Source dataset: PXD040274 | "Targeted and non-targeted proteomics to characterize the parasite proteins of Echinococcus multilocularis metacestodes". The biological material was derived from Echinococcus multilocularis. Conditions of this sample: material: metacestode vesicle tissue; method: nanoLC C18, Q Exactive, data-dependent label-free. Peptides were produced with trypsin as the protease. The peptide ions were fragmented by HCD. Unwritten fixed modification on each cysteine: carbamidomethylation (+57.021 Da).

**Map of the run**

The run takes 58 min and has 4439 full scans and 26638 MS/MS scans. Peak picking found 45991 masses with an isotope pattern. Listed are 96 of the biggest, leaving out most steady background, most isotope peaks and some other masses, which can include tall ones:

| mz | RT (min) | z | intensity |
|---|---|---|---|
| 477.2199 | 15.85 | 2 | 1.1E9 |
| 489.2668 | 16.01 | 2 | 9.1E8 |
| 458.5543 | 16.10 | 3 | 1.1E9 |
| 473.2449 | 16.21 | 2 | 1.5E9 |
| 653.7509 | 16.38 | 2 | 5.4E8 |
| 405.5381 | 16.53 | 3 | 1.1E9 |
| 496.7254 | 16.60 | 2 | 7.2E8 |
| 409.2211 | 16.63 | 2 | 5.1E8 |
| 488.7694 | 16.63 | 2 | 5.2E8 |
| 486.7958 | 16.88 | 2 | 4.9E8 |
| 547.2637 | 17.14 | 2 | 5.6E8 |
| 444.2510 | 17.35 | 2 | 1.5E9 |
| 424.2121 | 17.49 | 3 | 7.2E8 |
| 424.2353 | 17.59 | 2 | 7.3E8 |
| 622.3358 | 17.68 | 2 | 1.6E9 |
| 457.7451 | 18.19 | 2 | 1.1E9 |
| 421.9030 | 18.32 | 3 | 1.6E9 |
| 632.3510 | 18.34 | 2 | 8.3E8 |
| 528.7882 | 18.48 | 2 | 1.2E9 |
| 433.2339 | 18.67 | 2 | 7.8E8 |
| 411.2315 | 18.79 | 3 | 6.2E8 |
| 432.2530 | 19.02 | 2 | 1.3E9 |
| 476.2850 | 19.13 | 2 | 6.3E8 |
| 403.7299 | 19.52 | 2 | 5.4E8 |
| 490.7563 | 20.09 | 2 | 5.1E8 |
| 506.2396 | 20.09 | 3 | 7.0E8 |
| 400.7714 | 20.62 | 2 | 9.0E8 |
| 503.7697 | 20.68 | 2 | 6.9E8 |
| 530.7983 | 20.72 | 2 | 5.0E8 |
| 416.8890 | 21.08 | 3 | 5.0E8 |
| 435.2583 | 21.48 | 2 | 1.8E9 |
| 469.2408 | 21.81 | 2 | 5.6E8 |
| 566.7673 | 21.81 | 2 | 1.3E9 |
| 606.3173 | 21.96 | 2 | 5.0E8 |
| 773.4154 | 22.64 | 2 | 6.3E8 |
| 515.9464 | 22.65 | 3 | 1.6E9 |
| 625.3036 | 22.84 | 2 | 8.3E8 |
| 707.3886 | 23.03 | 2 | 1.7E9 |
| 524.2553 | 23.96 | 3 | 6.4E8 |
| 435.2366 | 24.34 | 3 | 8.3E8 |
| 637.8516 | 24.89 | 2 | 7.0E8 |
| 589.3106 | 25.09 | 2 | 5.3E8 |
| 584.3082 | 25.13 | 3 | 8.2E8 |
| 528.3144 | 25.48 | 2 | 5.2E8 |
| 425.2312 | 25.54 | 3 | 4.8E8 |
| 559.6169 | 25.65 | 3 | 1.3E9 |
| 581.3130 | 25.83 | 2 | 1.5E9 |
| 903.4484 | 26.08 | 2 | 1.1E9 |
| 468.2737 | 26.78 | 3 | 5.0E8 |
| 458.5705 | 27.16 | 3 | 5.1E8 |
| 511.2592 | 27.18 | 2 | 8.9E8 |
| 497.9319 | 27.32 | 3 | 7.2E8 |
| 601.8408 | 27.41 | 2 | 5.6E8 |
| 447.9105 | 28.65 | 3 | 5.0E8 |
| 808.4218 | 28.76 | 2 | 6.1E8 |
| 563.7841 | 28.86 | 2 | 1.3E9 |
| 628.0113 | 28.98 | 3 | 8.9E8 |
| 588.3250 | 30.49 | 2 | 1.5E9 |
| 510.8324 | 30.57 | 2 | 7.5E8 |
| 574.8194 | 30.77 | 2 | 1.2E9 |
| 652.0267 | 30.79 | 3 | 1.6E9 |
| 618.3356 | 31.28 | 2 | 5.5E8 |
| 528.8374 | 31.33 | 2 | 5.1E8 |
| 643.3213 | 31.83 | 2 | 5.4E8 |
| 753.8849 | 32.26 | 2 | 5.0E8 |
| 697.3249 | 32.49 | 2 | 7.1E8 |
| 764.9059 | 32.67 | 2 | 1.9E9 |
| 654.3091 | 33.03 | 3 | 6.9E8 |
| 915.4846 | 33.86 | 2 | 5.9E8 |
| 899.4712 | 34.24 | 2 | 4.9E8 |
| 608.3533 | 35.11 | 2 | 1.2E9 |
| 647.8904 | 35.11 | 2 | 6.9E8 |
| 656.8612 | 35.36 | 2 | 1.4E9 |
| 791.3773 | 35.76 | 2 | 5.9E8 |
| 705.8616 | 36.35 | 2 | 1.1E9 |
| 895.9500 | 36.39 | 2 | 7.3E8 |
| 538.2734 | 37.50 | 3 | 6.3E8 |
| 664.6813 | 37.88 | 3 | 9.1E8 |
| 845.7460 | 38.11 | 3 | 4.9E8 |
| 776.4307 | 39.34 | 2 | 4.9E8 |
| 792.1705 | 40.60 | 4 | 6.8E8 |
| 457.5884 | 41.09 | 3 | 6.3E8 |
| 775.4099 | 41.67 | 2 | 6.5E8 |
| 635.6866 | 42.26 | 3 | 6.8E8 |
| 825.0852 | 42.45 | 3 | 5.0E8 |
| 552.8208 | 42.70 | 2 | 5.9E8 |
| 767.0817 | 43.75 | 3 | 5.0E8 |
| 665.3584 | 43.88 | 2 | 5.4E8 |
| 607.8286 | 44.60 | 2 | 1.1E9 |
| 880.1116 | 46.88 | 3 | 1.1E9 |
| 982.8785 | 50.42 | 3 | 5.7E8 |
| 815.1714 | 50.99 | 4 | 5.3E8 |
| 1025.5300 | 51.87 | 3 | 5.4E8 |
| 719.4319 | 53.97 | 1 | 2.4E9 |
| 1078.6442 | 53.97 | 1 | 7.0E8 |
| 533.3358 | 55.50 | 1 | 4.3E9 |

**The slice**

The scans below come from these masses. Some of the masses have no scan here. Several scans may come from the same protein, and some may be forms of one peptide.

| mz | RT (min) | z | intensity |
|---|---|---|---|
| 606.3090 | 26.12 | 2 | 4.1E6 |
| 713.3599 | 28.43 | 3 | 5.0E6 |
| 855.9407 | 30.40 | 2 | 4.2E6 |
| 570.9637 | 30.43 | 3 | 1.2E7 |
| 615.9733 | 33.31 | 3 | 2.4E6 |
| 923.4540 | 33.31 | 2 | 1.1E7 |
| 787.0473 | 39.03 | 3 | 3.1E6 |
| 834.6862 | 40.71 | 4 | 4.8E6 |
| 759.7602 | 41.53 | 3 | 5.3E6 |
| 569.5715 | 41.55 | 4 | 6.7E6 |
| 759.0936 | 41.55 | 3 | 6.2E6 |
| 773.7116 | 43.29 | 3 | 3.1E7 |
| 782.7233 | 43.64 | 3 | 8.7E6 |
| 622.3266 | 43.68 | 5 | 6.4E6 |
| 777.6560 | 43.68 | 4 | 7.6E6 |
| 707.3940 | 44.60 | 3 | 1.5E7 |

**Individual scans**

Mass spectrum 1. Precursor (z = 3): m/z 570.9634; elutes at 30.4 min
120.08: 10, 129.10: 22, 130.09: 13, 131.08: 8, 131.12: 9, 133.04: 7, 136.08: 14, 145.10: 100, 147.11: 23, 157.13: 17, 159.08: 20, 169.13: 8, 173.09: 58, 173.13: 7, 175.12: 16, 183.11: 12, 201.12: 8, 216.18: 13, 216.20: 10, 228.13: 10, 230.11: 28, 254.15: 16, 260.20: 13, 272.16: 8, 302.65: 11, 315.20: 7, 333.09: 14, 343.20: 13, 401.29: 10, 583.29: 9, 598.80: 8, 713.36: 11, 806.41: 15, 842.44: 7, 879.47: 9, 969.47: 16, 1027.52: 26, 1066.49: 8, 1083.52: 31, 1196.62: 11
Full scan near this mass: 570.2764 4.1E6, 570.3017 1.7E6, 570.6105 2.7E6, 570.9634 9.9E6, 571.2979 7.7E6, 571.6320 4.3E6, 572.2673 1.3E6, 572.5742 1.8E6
Assignments: 147.11 y1, 260.20 y2, 806.41 y6, 969.47 y7, 1083.52 y8, 598.80 y9++, 713.36 y12++, 173.09 b2, 129.10 y1-H2O, 130.09 y1-NH3, 1066.49 y8-NH3, 145.10 a2, 131.08 int SA-CO, 159.08 int SA, 173.13 int LS-CO, 183.11 int LS-H2O, 201.12 int LS, 228.13 int IN, 230.11 int SAA, 254.15 int ALS-H2O, 272.16 int ALS, 343.20 int ALSA, 133.04 imm. C(cam), 136.08 imm. Y
ID: TALSAAINYCKEELK, 99%
Source protein: Malonyl coenzyme A acyl carrier protein transacylase (EmuJ_000839400, A0A068Y7M9)

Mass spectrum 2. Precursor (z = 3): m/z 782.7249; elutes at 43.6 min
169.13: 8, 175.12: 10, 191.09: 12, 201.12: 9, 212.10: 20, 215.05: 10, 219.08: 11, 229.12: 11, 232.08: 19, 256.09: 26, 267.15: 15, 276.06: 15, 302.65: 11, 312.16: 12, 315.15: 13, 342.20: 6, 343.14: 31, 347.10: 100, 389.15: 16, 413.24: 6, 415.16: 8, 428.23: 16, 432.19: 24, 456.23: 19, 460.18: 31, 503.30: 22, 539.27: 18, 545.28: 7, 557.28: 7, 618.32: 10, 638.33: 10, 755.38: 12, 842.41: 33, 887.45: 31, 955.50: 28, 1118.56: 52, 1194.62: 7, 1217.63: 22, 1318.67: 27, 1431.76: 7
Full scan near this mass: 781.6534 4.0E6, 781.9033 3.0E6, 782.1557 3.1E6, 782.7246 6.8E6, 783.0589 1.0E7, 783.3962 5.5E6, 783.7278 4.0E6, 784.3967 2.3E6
Assignments: 175.12 y1, 503.30 y4, 618.32 y5, 755.38 y6, 842.41 y7, 955.50 y8, 1118.56 y9, 1217.63 y10, 1318.67 y11, 1431.76 y12, 887.45 y16++, 232.08 b2, 347.10 b3, 460.18 b4, 432.19 a4, 201.12 int TV, 212.10 int PGG, 229.12 int DL, 276.06 int CD, 342.20 int DLI, 343.14 int PGGM, 389.15 int CDL, 456.23 int PGGML, 557.28 int PGGMLT
ID: ACDLIPGGMLTVYLSHDSQLR, 99%
Source protein: Malonyl coenzyme A acyl carrier protein transacylase (EmuJ_000839400, A0A068Y7M9)

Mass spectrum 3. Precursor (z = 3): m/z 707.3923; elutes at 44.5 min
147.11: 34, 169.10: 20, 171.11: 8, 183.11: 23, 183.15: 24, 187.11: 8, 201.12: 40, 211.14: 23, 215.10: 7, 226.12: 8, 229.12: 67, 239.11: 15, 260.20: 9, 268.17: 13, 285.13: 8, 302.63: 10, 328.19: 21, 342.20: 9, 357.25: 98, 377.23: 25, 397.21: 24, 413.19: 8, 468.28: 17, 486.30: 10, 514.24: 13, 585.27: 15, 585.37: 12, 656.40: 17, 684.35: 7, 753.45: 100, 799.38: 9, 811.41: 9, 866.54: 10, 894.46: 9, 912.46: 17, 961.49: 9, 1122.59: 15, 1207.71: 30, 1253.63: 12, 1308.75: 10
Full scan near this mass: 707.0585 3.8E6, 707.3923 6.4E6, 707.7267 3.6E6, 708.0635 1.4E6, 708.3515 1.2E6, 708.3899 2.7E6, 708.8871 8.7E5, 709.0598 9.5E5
Assignments: 147.11 y1, 260.20 y2, 357.25 y3, 656.40 y6, 753.45 y7, 377.23 y7++, 866.54 y8, 1207.71 y11, 1308.75 y12, 229.12 b2, 328.19 b3, 811.41 b8, 912.46 b9, 1122.59 b11, 1253.63 b12, 468.28 y4-H2O, 397.21 b8-H2O++, 201.12 a2, 169.10 int PA, 171.11 int VA, 183.15 int PL-CO, 187.11 int DV-CO, 211.14 int PL, 215.10 int DV, 239.11 int HT, 268.17 int PAV, 285.13 int FH, 413.19 int GAFH
ID: LDVAGAFHTPLMLPAVEPLK at M+1, 99%
Source protein: Malonyl coenzyme A acyl carrier protein transacylase (EmuJ_000839400, A0A068Y7M9)

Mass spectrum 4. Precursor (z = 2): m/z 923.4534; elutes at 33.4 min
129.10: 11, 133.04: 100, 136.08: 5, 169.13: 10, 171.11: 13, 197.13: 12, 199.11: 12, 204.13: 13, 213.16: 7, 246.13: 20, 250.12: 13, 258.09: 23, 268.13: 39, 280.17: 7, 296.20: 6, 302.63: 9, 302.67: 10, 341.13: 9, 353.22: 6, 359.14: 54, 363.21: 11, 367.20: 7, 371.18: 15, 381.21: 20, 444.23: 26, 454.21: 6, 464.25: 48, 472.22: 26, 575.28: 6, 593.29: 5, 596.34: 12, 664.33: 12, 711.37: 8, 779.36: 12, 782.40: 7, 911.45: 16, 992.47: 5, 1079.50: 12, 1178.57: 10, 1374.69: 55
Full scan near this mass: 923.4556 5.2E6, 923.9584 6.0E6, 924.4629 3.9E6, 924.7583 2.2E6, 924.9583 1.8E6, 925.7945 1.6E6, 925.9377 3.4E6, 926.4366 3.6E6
Assignments: 204.13 y2, 367.20 y3, 464.25 y4, 593.29 y5, 664.33 y6, 779.36 y7, 992.47 y9, 1079.50 y10, 1178.57 y11, 1374.69 y13, 199.11 b2, 359.14 b3, 472.22 b4, 129.10 y1-H2O, 575.28 y5-H2O, 341.13 b3-H2O, 454.21 b4-H2O, 171.11 a2, 444.23 a4, 169.13 int PV-CO, 197.13 int PV, 258.09 int PC, 296.20 int PVV, 371.18 int PCI, 596.34 int PVVSNV, 133.04 imm. C(cam), 136.08 imm. Y
ID: TPCIPVVSNVDAEPYGK, 99%
Source protein: Malonyl coenzyme A acyl carrier protein transacylase (EmuJ_000839400, A0A068Y7M9)

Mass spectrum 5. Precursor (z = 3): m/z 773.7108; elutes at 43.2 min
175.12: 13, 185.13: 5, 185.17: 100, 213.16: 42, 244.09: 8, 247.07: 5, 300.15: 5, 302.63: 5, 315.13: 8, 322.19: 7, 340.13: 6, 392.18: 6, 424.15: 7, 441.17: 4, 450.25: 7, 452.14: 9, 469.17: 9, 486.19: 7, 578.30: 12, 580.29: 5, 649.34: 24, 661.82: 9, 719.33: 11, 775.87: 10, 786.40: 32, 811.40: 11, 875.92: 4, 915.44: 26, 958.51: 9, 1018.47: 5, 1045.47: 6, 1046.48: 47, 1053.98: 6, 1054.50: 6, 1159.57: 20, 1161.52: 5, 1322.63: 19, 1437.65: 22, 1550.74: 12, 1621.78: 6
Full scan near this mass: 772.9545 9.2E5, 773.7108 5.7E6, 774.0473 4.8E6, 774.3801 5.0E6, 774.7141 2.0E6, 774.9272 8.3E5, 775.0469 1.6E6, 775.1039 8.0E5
Assignments: 175.12 y1, 322.19 y2, 450.25 y3, 578.30 y4, 649.34 y5, 786.40 y6, 915.44 y7, 1046.48 y8, 1159.57 y9, 580.29 y9++, 1322.63 y10, 661.82 y10++, 1437.65 y11, 719.33 y11++, 1550.74 y12, 775.87 y12++, 1621.78 y13, 811.40 y13++, 875.92 y14++, 1018.47 y17++, 1053.98 y18++, 213.16 b2, 1045.47 y18-NH3++, 185.17 a2, 185.13 int IA, 244.09 int NE, 300.15 int ALD, 315.13 int NEA, 392.18 int LDY
ID: VIAGNNEALDYIMEHAQQFR, 99%
Source protein: Malonyl coenzyme A acyl carrier protein transacylase (EmuJ_000839400, A0A068Y7M9)

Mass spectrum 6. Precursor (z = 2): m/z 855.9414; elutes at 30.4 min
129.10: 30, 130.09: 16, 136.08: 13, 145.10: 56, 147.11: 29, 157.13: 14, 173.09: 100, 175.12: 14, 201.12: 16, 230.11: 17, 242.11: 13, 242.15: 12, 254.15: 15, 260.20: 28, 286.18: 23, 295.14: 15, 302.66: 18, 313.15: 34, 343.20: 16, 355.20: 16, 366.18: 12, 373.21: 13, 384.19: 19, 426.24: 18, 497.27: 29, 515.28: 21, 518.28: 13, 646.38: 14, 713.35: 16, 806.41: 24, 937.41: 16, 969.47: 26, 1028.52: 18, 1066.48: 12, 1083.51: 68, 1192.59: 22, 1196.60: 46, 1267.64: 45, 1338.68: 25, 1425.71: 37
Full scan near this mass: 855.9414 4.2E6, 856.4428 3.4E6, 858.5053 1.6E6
The same neutral mass as scan 1, in a different charge state and at about the same time. Recurring here: scan 1's b2, y1, y2, y6, y7, y8 and y12++.
Assignments: 147.11 y1, 260.20 y2, 518.28 y4, 646.38 y5, 806.41 y6, 969.47 y7, 1083.51 y8, 1196.60 y9, 1267.64 y10, 1338.68 y11, 1425.71 y12, 713.35 y12++, 173.09 b2, 286.18 b3, 373.21 b4, 515.28 b6, 129.10 y1-H2O, 130.09 y1-NH3, 1066.48 y8-NH3, 355.20 b4-H2O, 426.24 b5-H2O, 497.27 b6-H2O, 145.10 a2, 201.12 int LS, 230.11 int SAA, 343.20 int ALSA, 136.08 imm. Y
ID: TALSAAINYCKEELK, 99%
Source protein: Malonyl coenzyme A acyl carrier protein transacylase (EmuJ_000839400, A0A068Y7M9)

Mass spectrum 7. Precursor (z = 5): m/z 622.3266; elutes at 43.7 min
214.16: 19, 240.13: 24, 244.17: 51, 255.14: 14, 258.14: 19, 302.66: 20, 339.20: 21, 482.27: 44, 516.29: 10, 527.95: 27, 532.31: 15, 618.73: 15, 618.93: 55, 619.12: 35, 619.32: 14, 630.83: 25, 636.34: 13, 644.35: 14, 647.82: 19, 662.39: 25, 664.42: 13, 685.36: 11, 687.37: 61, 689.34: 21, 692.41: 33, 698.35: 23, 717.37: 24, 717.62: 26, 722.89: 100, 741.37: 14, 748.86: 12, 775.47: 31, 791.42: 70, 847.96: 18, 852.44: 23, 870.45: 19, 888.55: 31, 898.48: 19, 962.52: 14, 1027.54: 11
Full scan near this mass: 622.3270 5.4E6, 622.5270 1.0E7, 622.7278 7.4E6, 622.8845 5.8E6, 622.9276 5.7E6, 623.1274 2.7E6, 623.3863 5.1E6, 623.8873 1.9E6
Assignments: 516.29 y4, 644.35 y6, 870.45 y8, 630.83 y11++, 687.37 y12++, 722.89 y13++, 791.42 y14++, 527.95 y14+++, 847.96 y15++, 898.48 y16++, 962.52 y17++, 255.14 y2-NH3, 482.27 b4-NH3, 692.41 b6-NH3, 852.44 b7-NH3, 647.82 b10-H2O++, 698.35 b11-H2O++, 214.16 a2, 618.93 parent-NH3^5, 619.12 parent-NH3^5 isotope, 619.32 parent-NH3^5 2nd isotope
ID: QITRPLCWEQTLHALFSRPEGAPFPR, 90%
Source protein: Malonyl coenzyme A acyl carrier protein transacylase (EmuJ_000839400, A0A068Y7M9)

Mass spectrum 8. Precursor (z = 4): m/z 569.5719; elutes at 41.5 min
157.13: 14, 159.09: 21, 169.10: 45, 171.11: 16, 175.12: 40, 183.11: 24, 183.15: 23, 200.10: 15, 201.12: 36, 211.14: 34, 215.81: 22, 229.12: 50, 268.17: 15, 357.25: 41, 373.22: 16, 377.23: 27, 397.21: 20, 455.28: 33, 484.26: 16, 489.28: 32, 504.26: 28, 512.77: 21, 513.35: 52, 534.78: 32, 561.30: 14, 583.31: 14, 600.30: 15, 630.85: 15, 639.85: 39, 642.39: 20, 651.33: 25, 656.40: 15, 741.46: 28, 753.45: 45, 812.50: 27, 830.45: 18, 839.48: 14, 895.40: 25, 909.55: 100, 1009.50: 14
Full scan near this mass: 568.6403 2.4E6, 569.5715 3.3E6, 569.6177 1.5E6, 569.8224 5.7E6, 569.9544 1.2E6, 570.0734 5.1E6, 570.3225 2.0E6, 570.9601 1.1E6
Assignments: nothing assigned
ID: no peptide assigned

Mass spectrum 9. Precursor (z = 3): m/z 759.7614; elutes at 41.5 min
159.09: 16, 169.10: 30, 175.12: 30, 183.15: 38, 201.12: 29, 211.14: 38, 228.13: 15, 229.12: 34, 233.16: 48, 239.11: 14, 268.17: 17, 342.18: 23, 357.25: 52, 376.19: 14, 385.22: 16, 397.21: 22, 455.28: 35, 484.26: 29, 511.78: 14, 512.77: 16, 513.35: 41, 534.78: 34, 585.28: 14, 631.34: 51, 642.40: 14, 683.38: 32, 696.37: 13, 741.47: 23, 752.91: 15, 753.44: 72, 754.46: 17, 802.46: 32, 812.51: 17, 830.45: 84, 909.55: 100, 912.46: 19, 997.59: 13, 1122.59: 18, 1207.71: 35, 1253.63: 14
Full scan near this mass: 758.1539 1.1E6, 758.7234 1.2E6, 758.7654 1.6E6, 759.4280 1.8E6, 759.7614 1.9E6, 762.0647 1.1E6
Assignments: 357.25 y3, 1207.71 y11, 385.22 b3, 683.38 b7, 830.45 b8, 484.26 b9++, 534.78 b10++, 631.34 b12-NH3++, 696.37 b13-H2O++, 752.91 b14-H2O++, 802.46 a8, 228.13 int VAG, 268.17 int PAV, 342.18 int PLM, 397.21 int PAVE
ID: RLDVAGAFHTPLMLPAVEPLK at M+2, 90%
Source protein: Malonyl coenzyme A acyl carrier protein transacylase (EmuJ_000839400, A0A068Y7M9)

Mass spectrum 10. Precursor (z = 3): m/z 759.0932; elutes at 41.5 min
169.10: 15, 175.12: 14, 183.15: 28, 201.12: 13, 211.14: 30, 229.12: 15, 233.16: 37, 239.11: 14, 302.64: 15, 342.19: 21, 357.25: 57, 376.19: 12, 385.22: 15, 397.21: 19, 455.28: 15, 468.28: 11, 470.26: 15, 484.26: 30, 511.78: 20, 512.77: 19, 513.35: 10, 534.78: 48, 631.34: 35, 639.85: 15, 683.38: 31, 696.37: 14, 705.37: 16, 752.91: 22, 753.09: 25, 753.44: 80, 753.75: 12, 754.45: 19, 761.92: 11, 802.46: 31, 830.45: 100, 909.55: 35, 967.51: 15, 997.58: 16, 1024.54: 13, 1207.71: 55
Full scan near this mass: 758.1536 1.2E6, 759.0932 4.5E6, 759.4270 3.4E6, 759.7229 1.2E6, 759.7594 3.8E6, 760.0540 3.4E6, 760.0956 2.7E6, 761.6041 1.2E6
Assignments: 357.25 y3, 997.58 y9, 1207.71 y11, 385.22 b3, 683.38 b7, 830.45 b8, 967.51 b9, 484.26 b9++, 534.78 b10++, 639.85 b12++, 705.37 b13++, 761.92 b14++, 468.28 y4-H2O, 631.34 b12-NH3++, 696.37 b13-H2O++, 752.91 b14-H2O++, 802.46 a8, 753.09 parent-H2O+++, 169.10 int PA, 183.15 int PL-CO, 201.12 int LD-CO, 211.14 int PL, 229.12 int LD, 239.11 int HT, 342.19 int PLM, 397.21 int PAVE
ID: RLDVAGAFHTPLMLPAVEPLK, 90%
Source protein: Malonyl coenzyme A acyl carrier protein transacylase (EmuJ_000839400, A0A068Y7M9)

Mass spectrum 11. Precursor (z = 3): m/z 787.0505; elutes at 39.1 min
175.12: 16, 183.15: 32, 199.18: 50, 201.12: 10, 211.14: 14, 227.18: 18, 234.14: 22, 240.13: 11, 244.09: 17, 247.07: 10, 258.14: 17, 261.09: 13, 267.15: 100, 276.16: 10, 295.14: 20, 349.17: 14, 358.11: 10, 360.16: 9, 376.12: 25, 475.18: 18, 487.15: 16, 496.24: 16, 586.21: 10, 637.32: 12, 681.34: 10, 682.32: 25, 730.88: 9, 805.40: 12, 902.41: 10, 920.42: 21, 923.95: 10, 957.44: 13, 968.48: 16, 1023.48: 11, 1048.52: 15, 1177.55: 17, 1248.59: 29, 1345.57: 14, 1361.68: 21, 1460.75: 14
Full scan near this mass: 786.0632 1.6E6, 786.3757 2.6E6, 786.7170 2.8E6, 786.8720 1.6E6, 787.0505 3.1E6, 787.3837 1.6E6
Assignments: nothing assigned
ID: no peptide assigned
Seems to contain ions of: FFQDMEVVLAEKDSEEALEK, 3+, precursor 786.38. Ions: 295.14 b2, 805.40 y7, 920.42 y8, 1048.52 y9, 1177.55 y10, 1248.59 y11, 1361.68 y12, 1460.75 y13

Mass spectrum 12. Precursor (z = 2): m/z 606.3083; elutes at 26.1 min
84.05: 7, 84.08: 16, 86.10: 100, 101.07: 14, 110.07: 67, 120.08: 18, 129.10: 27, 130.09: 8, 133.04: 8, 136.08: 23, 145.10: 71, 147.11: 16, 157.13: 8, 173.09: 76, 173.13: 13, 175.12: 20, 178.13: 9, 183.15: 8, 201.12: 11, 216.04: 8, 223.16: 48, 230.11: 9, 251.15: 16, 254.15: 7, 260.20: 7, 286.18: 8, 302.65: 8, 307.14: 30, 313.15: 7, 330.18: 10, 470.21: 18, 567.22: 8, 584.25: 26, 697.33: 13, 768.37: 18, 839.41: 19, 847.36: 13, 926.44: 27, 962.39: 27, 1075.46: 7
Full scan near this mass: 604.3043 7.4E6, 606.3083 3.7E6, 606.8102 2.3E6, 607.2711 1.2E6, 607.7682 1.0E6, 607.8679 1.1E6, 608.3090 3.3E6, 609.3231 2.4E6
Relative to scan 6, this peptide measures about 499.27 Da lighter. The peaks in common include that scan's b2, b3 and y1. Shifted by that mass: that scan's y6 to 307.14 (y2 here), y7 to 470.21 (y3 here), y8 to 584.25 (y4 here), y9 to 697.33 (y5 here), y10 to 768.37 (y6 here).
Assignments: 147.11 y1, 307.14 y2, 470.21 y3, 584.25 y4, 697.33 y5, 768.37 y6, 839.41 y7, 926.44 y8, 173.09 b2, 286.18 b3, 129.10 y1-H2O, 130.09 y1-NH3, 567.22 y4-NH3, 145.10 a2, 173.13 int LS-CO, 201.12 int LS, 230.11 int SAA, 84.08 imm. K-NH3, 86.10 imm. L/I, 133.04 imm. C(cam), 136.08 imm. Y
ID: TALSAAINYCK, 99%
Source protein: Malonyl coenzyme A acyl carrier protein transacylase (EmuJ_000839400, A0A068Y7M9)

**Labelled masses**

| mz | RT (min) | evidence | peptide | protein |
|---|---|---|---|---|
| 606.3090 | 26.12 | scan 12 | TALSAAINYCK | Malonyl coenzyme A acyl carrier protein transacylase (A0A068Y7M9) |
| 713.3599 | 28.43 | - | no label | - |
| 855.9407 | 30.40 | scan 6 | TALSAAINYCKEELK | Malonyl coenzyme A acyl carrier protein transacylase (A0A068Y7M9) |
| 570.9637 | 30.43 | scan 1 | TALSAAINYCKEELK | Malonyl coenzyme A acyl carrier protein transacylase (A0A068Y7M9) |
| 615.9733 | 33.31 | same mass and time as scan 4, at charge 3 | TPCIPVVSNVDAEPYGK | Malonyl coenzyme A acyl carrier protein transacylase (A0A068Y7M9) |
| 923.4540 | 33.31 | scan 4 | TPCIPVVSNVDAEPYGK | Malonyl coenzyme A acyl carrier protein transacylase (A0A068Y7M9) |
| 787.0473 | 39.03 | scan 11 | no label | - |
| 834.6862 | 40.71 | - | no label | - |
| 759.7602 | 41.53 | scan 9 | RLDVAGAFHTPLMLPAVEPLK at M+2 | Malonyl coenzyme A acyl carrier protein transacylase (A0A068Y7M9) |
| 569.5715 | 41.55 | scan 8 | no label | - |
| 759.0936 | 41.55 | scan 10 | RLDVAGAFHTPLMLPAVEPLK | Malonyl coenzyme A acyl carrier protein transacylase (A0A068Y7M9) |
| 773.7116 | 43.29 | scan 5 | VIAGNNEALDYIMEHAQQFR | Malonyl coenzyme A acyl carrier protein transacylase (A0A068Y7M9) |
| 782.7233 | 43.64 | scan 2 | ACDLIPGGMLTVYLSHDSQLR | Malonyl coenzyme A acyl carrier protein transacylase (A0A068Y7M9) |
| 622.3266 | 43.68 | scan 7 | QITRPLCWEQTLHALFSRPEGAPFPR | Malonyl coenzyme A acyl carrier protein transacylase (A0A068Y7M9) |
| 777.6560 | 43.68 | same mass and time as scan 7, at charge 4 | QITRPLCWEQTLHALFSRPEGAPFPR | Malonyl coenzyme A acyl carrier protein transacylase (A0A068Y7M9) |
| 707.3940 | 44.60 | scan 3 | LDVAGAFHTPLMLPAVEPLK at M+1 | Malonyl coenzyme A acyl carrier protein transacylase (A0A068Y7M9) |

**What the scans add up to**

- Scans 1, 2, 3, 4, 5, 6, 7, 9, 10 and 12: 8 peptides of Malonyl coenzyme A acyl carrier protein transacylase (EmuJ_000839400, A0A068Y7M9). These scans cover residues 176-211, 230-249, 255-275, 286-302 and 313-338 of its 368 residues.